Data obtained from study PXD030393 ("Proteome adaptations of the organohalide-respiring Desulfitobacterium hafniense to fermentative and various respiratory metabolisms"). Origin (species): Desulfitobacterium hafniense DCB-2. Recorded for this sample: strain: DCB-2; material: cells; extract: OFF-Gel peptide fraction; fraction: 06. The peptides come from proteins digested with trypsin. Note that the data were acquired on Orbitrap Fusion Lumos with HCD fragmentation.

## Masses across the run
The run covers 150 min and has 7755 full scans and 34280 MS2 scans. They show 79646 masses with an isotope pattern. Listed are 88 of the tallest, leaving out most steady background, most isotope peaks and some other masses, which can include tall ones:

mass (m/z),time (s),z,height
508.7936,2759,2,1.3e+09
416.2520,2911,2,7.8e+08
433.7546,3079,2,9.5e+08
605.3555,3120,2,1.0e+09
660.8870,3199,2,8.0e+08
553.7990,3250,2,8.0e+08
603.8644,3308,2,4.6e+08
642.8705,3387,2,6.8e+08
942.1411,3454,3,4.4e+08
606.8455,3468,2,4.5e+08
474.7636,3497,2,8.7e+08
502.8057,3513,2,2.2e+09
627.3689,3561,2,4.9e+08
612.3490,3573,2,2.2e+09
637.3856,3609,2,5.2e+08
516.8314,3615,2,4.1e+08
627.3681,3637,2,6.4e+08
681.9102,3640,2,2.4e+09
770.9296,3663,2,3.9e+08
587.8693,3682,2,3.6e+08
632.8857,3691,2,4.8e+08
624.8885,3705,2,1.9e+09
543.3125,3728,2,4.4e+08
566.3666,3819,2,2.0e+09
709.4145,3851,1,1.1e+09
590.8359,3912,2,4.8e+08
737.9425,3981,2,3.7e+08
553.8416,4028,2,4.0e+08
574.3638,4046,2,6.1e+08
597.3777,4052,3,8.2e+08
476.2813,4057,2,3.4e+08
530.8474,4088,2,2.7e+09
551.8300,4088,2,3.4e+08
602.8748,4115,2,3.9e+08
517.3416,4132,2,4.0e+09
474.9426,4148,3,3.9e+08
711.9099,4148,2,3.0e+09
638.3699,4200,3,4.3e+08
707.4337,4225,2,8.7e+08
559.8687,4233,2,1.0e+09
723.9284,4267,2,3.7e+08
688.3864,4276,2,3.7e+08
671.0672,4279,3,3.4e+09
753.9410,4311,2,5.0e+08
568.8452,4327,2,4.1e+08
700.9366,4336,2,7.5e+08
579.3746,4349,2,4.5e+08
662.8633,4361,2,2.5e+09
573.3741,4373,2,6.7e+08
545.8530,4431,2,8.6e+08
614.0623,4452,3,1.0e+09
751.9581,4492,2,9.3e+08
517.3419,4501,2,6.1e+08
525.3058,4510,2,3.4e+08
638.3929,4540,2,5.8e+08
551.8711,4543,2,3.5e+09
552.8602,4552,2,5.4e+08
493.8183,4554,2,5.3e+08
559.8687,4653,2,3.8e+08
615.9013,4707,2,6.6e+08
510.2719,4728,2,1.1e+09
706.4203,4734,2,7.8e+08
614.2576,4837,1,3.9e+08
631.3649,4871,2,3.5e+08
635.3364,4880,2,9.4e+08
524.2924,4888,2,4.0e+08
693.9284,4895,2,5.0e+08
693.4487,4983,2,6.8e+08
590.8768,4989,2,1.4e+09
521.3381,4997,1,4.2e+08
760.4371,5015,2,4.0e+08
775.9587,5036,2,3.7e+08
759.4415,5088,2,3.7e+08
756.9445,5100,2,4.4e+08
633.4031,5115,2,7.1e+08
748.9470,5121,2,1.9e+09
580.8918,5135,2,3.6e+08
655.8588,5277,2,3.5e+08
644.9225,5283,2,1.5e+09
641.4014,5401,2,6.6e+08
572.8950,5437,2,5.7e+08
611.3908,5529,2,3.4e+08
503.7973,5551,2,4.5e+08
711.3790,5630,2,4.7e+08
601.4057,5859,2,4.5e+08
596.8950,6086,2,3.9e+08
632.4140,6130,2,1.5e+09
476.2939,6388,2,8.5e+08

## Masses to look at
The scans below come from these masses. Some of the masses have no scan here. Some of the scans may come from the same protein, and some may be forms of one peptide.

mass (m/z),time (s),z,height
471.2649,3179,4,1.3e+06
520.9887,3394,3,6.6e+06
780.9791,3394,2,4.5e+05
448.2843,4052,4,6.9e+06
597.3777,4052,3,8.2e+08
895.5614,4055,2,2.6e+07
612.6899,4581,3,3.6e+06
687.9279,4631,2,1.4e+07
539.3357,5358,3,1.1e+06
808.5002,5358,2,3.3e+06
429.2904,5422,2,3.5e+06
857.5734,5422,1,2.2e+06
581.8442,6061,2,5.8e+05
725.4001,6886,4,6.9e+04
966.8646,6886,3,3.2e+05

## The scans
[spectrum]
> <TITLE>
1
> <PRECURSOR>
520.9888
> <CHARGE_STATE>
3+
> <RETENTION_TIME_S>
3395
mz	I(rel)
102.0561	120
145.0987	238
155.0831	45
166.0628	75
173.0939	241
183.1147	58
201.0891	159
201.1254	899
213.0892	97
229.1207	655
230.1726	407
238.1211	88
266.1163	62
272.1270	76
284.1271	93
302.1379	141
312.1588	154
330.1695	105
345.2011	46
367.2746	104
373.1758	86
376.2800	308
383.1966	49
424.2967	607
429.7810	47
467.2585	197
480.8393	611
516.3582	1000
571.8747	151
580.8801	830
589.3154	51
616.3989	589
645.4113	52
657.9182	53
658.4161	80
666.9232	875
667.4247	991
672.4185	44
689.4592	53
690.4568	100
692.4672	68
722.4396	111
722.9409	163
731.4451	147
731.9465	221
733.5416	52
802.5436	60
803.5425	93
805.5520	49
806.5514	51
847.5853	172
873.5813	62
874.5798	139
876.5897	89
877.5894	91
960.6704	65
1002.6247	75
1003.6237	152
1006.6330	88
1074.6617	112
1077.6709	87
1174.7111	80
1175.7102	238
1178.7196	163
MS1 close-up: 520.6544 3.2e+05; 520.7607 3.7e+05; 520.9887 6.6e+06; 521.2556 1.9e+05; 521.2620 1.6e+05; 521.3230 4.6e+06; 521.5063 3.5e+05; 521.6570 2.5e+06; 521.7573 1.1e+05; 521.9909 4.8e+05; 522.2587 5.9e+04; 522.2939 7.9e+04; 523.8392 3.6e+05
Matched peaks:
376.2800  y1+
733.5416  y2+
367.2746  y2++
847.5853  y3+
424.2967  y3++
960.6704  y4+
480.8393  y4++
516.3582  y5++
580.8801  y6++
616.3989  y7++
666.9232  y8++
731.4451  y9++
229.1207  b2+
330.1695  b3+
571.8747  y6-H2O++
657.9182  y8-H2O++
658.4161  y8-NH3++
722.4396  y9-H2O++
312.1588  b3-H2O+
383.1966  b4-H2O+
201.1254  a2+
145.0987  int(TA-CO)
155.0831  int(TA-H2O)
173.0939  int(TA)
201.0891  int(AE)
272.1270  int(AEA)
284.1271  int(ETA-H2O)
302.1379  int(ETA)
373.1758  int(TAEA)
102.0561  E immonium
230.1726  whole tag
667.4247  y8++ M+1
722.9409  y9-H2O++ M+1
731.9465  y9++ M+1
First choice: VETAEAINK[TMT6plex]K[TMT6plex] (confidence 99%)

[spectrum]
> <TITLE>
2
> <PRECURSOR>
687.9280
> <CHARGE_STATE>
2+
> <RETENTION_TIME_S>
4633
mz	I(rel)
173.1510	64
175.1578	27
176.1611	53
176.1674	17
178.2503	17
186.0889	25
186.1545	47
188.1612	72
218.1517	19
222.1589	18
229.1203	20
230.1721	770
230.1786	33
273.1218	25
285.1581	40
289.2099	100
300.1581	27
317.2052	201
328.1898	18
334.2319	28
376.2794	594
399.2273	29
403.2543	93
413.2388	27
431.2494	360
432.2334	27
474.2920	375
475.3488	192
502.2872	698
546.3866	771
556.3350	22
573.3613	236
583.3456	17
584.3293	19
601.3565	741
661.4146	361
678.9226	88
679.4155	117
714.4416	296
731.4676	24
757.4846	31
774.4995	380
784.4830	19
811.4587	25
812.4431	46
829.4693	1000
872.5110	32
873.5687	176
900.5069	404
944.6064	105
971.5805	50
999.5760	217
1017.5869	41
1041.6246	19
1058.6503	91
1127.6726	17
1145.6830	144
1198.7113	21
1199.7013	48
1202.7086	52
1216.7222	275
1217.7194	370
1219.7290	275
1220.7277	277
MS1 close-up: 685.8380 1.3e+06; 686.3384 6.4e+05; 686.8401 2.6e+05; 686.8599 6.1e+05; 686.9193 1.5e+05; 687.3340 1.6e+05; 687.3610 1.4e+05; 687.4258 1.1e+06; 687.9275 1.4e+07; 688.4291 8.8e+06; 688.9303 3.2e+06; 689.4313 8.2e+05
Matched peaks:
376.2794  y1+
475.3488  y2+
546.3866  y3+
661.4146  y4+
774.4995  y5+
873.5687  y6+
944.6064  y7+
1058.6503  y8+
317.2052  b1+
431.2494  b2+
502.2872  b3+
601.3565  b4+
714.4416  b5+
829.4693  b6+
900.5069  b7+
999.5760  b8+
1041.6246  y8-NH3+
413.2388  b2-H2O+
583.3456  b4-H2O+
584.3293  b4-NH3+
811.4587  b6-H2O+
812.4431  b6-NH3+
289.2099  a1+
403.2543  a2+
474.2920  a3+
573.3613  a4+
872.5110  a7+
971.5805  a8+
678.9226  precursor-H2O++
679.4155  precursor-NH3++
186.0889  int(NA)
229.1203  int(ID)
285.1581  int(NAV)
300.1581  int(IDA)
328.1898  int(VID)
399.2273  int(AVID)
230.1721  whole tag
First choice: [TMT6plex]-SNAVIDAVK[TMT6plex] (confidence 99%)

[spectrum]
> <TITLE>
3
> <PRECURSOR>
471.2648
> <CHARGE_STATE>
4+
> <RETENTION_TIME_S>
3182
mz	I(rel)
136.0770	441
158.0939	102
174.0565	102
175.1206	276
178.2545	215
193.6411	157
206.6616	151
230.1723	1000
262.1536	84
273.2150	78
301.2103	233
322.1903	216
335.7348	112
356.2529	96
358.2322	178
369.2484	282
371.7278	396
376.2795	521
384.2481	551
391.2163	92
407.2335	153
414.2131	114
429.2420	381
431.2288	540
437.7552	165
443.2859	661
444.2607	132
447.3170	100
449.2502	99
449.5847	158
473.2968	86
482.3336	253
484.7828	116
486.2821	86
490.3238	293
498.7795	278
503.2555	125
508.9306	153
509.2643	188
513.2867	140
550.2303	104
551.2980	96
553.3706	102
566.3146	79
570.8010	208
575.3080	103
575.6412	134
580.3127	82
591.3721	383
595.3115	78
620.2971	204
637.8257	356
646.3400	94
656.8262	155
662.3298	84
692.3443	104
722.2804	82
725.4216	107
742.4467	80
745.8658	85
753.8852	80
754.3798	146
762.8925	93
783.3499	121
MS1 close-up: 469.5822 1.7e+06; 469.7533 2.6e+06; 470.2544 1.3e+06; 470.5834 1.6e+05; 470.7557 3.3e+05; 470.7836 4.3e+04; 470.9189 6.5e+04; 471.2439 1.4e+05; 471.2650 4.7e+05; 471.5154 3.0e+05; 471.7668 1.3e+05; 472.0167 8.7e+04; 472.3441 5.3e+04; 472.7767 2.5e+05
Matched peaks:
376.2795  y1+
490.3238  y2+
591.3721  y3+
513.2867  y6++
570.8010  y7++
656.8262  y9++
692.3443  y10++
193.6411  b1++
742.4467  b5+
371.7278  b5++
429.2420  b6++
646.3400  b9++
431.2288  b9+++
753.8852  b11++
473.2968  y2-NH3+
482.3336  b2-NH3+
553.3706  b3-NH3+
725.4216  b5-NH3+
498.7795  b7-NH3++
580.3127  b8-NH3++
637.8257  b9-NH3++
550.2303  int(DDRY)
136.0770  Y immonium
230.1723  whole tag
First choice: [TMT6plex]-RLAGDDRYDTNK[TMT6plex] (confidence 99%)

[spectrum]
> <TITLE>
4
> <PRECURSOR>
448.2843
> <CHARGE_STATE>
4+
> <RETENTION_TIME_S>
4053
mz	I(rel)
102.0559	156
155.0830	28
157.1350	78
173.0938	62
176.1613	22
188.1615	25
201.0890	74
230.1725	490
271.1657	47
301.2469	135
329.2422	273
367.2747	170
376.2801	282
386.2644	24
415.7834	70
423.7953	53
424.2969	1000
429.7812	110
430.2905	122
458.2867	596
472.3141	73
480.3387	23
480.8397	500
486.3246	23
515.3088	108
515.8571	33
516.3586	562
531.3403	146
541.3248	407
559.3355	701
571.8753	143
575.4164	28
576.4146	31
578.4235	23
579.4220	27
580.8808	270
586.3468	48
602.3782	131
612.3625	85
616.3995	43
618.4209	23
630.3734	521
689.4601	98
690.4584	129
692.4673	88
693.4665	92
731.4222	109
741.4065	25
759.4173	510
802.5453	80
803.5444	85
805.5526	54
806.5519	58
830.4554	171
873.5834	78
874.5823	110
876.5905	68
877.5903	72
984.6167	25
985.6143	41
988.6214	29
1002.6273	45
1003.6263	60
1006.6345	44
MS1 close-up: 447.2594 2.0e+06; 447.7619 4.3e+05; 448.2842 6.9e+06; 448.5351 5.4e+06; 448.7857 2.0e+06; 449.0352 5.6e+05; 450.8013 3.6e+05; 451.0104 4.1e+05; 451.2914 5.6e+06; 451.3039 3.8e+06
Compared with scan 1, this peptide measures about 229.16 Da heavier. Recurring here: that scan's y1+, y2++, y3++, y4++, y5++, y6++ and y7++. Moved by the same mass: that scan's b2+ to 458.2867, b3+ to 559.3355.
Matched peaks:
376.2801  y1+
367.2747  y2++
424.2969  y3++
480.8397  y4++
516.3586  y5++
580.8808  y6++
616.3995  y7++
329.2422  b1+
458.2867  b2+
559.3355  b3+
630.3734  b4+
759.4173  b5+
830.4554  b6+
415.7834  y3-NH3++
571.8753  y6-H2O++
541.3248  b3-H2O+
612.3625  b4-H2O+
741.4065  b5-H2O+
301.2469  a1+
430.2905  a2+
531.3403  a3+
602.3782  a4+
731.4222  a5+
155.0830  int(TA-H2O)
173.0938  int(TA)
201.0890  int(AE)
472.3141  int(NK[TMT6plex])
102.0559  E immonium
230.1725  whole tag
First choice: [TMT6plex]-VETAEAINK[TMT6plex]K[TMT6plex] (confidence 99%)

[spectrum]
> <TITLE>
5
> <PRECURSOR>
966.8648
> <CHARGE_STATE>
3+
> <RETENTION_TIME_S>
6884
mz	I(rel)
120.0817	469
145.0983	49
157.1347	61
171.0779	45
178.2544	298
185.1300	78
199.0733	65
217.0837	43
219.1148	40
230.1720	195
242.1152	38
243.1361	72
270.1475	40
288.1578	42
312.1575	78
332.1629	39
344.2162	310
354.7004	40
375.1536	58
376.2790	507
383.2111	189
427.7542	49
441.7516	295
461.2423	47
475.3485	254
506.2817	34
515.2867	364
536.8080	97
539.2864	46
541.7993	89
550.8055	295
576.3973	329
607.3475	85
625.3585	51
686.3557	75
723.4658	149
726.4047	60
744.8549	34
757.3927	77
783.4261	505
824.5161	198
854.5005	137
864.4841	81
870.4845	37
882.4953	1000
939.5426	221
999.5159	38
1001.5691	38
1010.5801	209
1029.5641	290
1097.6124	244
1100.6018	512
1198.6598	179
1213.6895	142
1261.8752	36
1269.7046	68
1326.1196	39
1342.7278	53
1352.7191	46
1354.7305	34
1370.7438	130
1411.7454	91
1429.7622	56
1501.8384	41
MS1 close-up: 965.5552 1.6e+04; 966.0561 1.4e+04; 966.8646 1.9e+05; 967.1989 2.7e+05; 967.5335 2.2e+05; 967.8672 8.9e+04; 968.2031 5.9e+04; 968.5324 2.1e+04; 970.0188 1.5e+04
Matched peaks:
376.2790  y1+
475.3485  y2+
576.3973  y3+
723.4658  y4+
824.5161  y5+
939.5426  y6+
1010.5801  y7+
1097.6124  y8+
1198.6598  y9+
1269.7046  y10+
1370.7438  y11+
344.2162  b1+
625.3585  b4+
726.4047  b5+
783.4261  b6+
882.4953  b7+
1029.5641  b8+
1100.6018  b9+
1213.6895  b10+
1342.7278  b11+
1429.7622  b12+
607.3475  b4-H2O+
864.4841  b7-H2O+
1411.7454  b12-H2O+
854.5005  a7+
1001.5691  a8+
157.1347  int(AL-CO)
185.1300  int(AL)
199.0733  int(ES-H2O)
217.0837  int(ES)
219.1148  int(FA)
243.1361  int(LE)
270.1475  int(SVT-H2O)
288.1578  int(SVT)
375.1536  int(TSAD)
461.2423  int(FALE)
539.2864  int(PPSTGV)
120.0817  F immonium
230.1720  whole tag
First choice: [TMT6plex]-NPPSTGVFALESVTATSADTFTVK[TMT6plex] (confidence 99%)

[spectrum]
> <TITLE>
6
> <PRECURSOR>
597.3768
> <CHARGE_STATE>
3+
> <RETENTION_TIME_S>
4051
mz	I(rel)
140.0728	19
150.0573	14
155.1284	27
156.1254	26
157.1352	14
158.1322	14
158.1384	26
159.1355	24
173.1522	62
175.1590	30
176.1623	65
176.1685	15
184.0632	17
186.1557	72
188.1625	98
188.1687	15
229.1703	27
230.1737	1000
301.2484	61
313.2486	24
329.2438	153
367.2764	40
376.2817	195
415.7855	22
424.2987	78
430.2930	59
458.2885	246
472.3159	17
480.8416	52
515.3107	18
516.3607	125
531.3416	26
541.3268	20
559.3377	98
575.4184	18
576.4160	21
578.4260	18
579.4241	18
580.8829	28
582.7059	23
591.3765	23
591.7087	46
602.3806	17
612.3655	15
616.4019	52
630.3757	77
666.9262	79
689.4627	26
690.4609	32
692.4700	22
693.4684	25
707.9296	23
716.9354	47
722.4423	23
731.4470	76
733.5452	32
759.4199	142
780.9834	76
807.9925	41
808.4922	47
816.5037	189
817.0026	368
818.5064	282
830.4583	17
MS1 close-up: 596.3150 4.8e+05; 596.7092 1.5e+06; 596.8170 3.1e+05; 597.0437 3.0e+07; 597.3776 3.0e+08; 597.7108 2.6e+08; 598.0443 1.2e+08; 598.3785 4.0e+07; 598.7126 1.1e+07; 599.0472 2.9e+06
Same neutral mass as scan 4, in a different charge state and at about the same time. Recurring here: scan 4's b6+, y1+, y2++, y3++, y4++, y5++, y6++ and y7++.
Matched peaks:
376.2817  y1+
733.5452  y2+
367.2764  y2++
424.2987  y3++
480.8416  y4++
516.3607  y5++
580.8829  y6++
616.4019  y7++
666.9262  y8++
731.4470  y9++
329.2438  b1+
458.2885  b2+
559.3377  b3+
630.3757  b4+
759.4199  b5+
830.4583  b6+
707.9296  b9++
415.7855  y3-NH3++
722.4423  y9-H2O++
541.3268  b3-H2O+
612.3655  b4-H2O+
301.2484  a1+
430.2930  a2+
531.3416  a3+
602.3806  a4+
591.3765  precursor-H2O+++
591.7087  precursor-NH3+++
230.1737  whole tag
First choice: [TMT6plex]-VETAEAINK[TMT6plex]K[TMT6plex] (confidence 99%)

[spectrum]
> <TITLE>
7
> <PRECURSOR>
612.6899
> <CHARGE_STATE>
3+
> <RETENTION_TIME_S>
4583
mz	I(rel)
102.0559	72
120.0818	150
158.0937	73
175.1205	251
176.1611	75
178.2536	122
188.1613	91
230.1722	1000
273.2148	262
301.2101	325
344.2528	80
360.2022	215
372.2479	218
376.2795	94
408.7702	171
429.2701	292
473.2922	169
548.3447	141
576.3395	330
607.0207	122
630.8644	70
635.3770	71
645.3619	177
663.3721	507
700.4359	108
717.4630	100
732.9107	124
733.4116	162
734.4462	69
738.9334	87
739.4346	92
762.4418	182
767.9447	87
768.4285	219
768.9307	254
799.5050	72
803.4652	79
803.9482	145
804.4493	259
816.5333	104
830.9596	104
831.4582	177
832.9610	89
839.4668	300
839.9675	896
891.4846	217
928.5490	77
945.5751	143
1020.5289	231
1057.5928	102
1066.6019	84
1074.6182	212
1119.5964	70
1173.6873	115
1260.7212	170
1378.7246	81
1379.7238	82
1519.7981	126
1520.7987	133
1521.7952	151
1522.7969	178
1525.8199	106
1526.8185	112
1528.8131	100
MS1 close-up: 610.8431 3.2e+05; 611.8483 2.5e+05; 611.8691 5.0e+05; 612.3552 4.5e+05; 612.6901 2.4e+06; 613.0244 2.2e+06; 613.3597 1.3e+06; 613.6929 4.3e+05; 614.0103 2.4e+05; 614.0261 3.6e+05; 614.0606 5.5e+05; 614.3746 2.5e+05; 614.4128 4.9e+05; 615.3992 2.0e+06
Matched peaks:
175.1205  y1+
360.2022  y4+
717.4630  y5+
816.5333  y6+
408.7702  y6++
945.5751  y7+
473.2922  y7++
1074.6182  y8+
1173.6873  y9+
1260.7212  y10+
630.8644  y10++
732.9107  y12++
768.4285  y13++
301.2101  b1+
372.2479  b2+
429.2701  b3+
576.3395  b4+
663.3721  b5+
762.4418  b6+
891.4846  b7+
1020.5289  b8+
1119.5964  b9+
738.9334  b10++
158.0937  y1-NH3+
700.4359  y5-NH3+
799.5050  y6-NH3+
928.5490  y7-NH3+
1057.5928  y8-NH3+
645.3619  b5-H2O+
273.2148  a1+
344.2528  a2+
548.3447  a4+
635.3770  a5+
734.4462  a6+
102.0559  E immonium
120.0818  F immonium
230.1722  whole tag
733.4116  y12++ M+1
739.4346  b10++ M+1
768.9307  y13++ M+1
First choice: [TMT6plex]-AAGFSVEEVK[TMT6plex]GAGR (confidence 99%)

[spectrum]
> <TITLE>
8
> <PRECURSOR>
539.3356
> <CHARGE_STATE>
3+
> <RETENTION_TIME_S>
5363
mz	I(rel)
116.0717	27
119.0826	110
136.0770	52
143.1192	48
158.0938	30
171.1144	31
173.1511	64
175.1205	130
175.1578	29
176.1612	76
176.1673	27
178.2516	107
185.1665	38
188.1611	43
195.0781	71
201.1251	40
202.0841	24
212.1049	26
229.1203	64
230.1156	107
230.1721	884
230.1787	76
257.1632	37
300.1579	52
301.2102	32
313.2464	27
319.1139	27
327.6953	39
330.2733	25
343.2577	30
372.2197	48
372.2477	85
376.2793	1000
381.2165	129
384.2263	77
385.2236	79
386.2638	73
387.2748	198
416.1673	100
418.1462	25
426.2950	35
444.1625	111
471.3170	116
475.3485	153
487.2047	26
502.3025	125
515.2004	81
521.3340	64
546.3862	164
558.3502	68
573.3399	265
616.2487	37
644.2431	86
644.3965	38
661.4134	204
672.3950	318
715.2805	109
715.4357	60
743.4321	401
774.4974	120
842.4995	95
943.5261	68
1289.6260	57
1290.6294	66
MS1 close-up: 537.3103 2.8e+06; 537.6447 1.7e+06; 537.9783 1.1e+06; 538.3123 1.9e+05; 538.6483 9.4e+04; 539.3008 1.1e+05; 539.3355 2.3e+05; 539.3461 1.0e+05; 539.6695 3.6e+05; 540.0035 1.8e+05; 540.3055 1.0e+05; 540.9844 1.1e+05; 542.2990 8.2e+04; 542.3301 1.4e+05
Against scan 2, the neutral mass is about 241.14 Da heavier. The peaks in common include that scan's y1+, y2+, y3+, y4+ and y5+. Moved by the same mass: that scan's b1+ to 558.3502 (b4+ here), b2+ to 672.3950 (b5+ here), b3+ to 743.4321 (b6+ here), b4+ to 842.4995 (b7+ here).
Matched peaks:
376.2793  y1+
475.3485  y2+
546.3862  y3+
661.4134  y4+
774.4974  y5+
573.3399  y9++
301.2102  b1+
372.2477  b2+
471.3170  b3+
558.3502  b4+
672.3950  b5+
743.4321  b6+
842.4995  b7+
644.3965  a5+
715.4357  a6+
143.1192  int(AV-CO)
171.1144  int(AV)
201.1251  int(ID-CO)
202.0841  int(SN)
229.1203  int(ID)
300.1579  int(IDA)
230.1721  whole tag
First choice: [TMT6plex]-AAVSNAVIDAVK[TMT6plex] (confidence 99%)

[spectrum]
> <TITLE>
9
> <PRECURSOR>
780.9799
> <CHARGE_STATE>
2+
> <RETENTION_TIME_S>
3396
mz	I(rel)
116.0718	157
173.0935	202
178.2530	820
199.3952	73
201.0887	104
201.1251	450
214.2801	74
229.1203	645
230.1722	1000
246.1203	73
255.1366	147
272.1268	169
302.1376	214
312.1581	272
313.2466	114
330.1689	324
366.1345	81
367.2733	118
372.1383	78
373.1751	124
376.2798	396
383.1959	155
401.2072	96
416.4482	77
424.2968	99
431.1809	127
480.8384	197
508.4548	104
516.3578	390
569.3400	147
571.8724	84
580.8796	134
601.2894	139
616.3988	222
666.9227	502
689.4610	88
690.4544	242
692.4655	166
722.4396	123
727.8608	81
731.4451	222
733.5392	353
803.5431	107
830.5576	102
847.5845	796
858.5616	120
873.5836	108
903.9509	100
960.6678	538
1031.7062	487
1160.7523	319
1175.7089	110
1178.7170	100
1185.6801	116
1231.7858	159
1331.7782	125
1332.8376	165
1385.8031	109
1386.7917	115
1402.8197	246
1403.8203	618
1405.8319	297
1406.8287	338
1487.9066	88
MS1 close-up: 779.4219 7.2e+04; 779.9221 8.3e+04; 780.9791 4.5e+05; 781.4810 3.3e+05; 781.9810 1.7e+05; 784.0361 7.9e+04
Same neutral mass as scan 1, in a different charge state and at about the same time. Recurring here: that scan's y2+, y3+, y4+, y5++, y6++, y7++, y8++ and y9++.
Matched peaks:
376.2798  y1+
733.5392  y2+
847.5845  y3+
960.6678  y4+
1031.7062  y5+
516.3578  y5++
1160.7523  y6+
580.8796  y6++
1231.7858  y7+
616.3988  y7++
1332.8376  y8+
666.9227  y8++
731.4451  y9++
229.1203  b2+
330.1689  b3+
401.2072  b4+
601.2894  b6+
1185.6801  b9+
830.5576  y3-NH3+
571.8724  y6-H2O++
722.4396  y9-H2O++
312.1581  b3-H2O+
383.1959  b4-H2O+
201.1251  a2+
173.0935  int(TA)
201.0887  int(AE)
272.1268  int(AEA)
302.1376  int(ETA)
373.1751  int(TAEA)
431.1809  int(ETAE)
230.1722  whole tag
First choice: VETAEAINK[TMT6plex]K[TMT6plex] (confidence 99%)

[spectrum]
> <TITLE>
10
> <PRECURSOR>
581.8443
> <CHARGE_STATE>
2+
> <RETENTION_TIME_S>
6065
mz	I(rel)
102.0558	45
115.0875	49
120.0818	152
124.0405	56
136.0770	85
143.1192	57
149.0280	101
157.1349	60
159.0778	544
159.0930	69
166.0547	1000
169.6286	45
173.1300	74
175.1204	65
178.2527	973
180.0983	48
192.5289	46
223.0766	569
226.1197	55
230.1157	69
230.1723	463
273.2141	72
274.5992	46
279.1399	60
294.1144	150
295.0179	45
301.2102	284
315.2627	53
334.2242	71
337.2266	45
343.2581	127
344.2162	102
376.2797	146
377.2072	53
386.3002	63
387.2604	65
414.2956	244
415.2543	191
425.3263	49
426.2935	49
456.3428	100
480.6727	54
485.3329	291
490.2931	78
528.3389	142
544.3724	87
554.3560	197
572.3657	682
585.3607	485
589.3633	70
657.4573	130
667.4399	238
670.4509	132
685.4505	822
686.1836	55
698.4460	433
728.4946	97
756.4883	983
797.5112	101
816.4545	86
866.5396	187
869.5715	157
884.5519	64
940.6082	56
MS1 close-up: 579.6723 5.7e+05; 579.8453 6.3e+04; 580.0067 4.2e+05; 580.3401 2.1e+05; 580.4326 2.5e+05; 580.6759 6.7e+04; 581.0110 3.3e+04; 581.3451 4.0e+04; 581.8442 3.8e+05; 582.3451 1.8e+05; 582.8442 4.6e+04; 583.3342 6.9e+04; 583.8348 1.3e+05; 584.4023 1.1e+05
Matched peaks:
166.0547  y1+
223.0766  y2+
294.1144  y3+
301.2102  b1+
414.2956  b2+
485.3329  b3+
572.3657  b4+
685.4505  b5+
756.4883  b6+
869.5715  b7+
940.6082  b8+
102.0558  y1-CH4SO+
159.0778  y2-CH4SO+
230.1157  y3-CH4SO+
554.3560  b4-H2O+
667.4399  b5-H2O+
273.2141  a1+
386.3002  a2+
544.3724  a4+
657.4573  a5+
728.4946  a6+
230.1723  whole tag
First choice: [TMT6plex]-ALASLAIAGM[Oxidation] (confidence 99%)

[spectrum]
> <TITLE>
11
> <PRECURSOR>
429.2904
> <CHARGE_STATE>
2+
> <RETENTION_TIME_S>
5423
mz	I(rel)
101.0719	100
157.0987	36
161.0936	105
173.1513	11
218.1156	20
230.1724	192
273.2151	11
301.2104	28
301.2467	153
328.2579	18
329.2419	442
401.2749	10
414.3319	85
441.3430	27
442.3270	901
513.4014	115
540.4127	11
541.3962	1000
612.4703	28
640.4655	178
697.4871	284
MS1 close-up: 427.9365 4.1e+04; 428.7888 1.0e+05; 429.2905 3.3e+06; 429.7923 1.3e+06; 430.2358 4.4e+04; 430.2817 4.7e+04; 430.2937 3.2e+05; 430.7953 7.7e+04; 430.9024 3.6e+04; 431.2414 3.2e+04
Matched peaks:
161.0936  y2+
218.1156  y3+
329.2419  b1+
442.3270  b2+
541.3962  b3+
640.4655  b4+
697.4871  b5+
301.2467  a1+
414.3319  a2+
513.4014  a3+
612.4703  a4+
157.0987  int(VG)
230.1724  whole tag
First choice: [TMT6plex]-VIVVGAA (confidence 95%)

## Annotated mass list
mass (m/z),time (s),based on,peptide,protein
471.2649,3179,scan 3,[TMT6plex]-RLAGDDRYDTNK[TMT6plex],Putative cell wall binding repeat 2-containing protein (B8FWI6)
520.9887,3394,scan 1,VETAEAINK[TMT6plex]K[TMT6plex],Putative cell wall binding repeat 2-containing protein (B8FWI6)
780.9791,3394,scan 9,VETAEAINK[TMT6plex]K[TMT6plex],Putative cell wall binding repeat 2-containing protein (B8FWI6)
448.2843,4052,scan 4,[TMT6plex]-VETAEAINK[TMT6plex]K[TMT6plex],Putative cell wall binding repeat 2-containing protein (B8FWI6)
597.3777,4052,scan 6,[TMT6plex]-VETAEAINK[TMT6plex]K[TMT6plex],Putative cell wall binding repeat 2-containing protein (B8FWI6)
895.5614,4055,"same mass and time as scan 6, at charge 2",[TMT6plex]-VETAEAINK[TMT6plex]K[TMT6plex],Putative cell wall binding repeat 2-containing protein (B8FWI6)
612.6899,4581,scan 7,[TMT6plex]-AAGFSVEEVK[TMT6plex]GAGR,Putative cell wall binding repeat 2-containing protein (B8FWI6)
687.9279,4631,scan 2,[TMT6plex]-SNAVIDAVK[TMT6plex],Putative cell wall binding repeat 2-containing protein (B8FWI6)
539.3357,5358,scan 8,[TMT6plex]-AAVSNAVIDAVK[TMT6plex],Putative cell wall binding repeat 2-containing protein (B8FWI6)
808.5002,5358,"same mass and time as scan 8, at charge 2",[TMT6plex]-AAVSNAVIDAVK[TMT6plex],Putative cell wall binding repeat 2-containing protein (B8FWI6)
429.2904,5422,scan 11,[TMT6plex]-VIVVGAA,Putative cell wall binding repeat 2-containing protein (B8FWI6)
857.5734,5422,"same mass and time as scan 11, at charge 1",[TMT6plex]-VIVVGAA,Putative cell wall binding repeat 2-containing protein (B8FWI6)
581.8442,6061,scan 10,[TMT6plex]-ALASLAIAGM[Oxidation],Putative cell wall binding repeat 2-containing protein (B8FWI6)
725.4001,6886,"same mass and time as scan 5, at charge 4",[TMT6plex]-NPPSTGVFALESVTATSADTFTVK[TMT6plex],Putative cell wall binding repeat 2-containing protein (B8FWI6)
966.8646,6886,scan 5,[TMT6plex]-NPPSTGVFALESVTATSADTFTVK[TMT6plex],Putative cell wall binding repeat 2-containing protein (B8FWI6)

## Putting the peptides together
- Scans 1, 2, 3, 4, 5, 6, 7, 8, 9, 10 and 11: 8 peptides of Putative cell wall binding repeat 2-containing protein (Dhaf_4483, B8FWI6). These scans cover residues 7-16, 108-114, 125-148, 213-224 and 291-326 of its 1135 residues.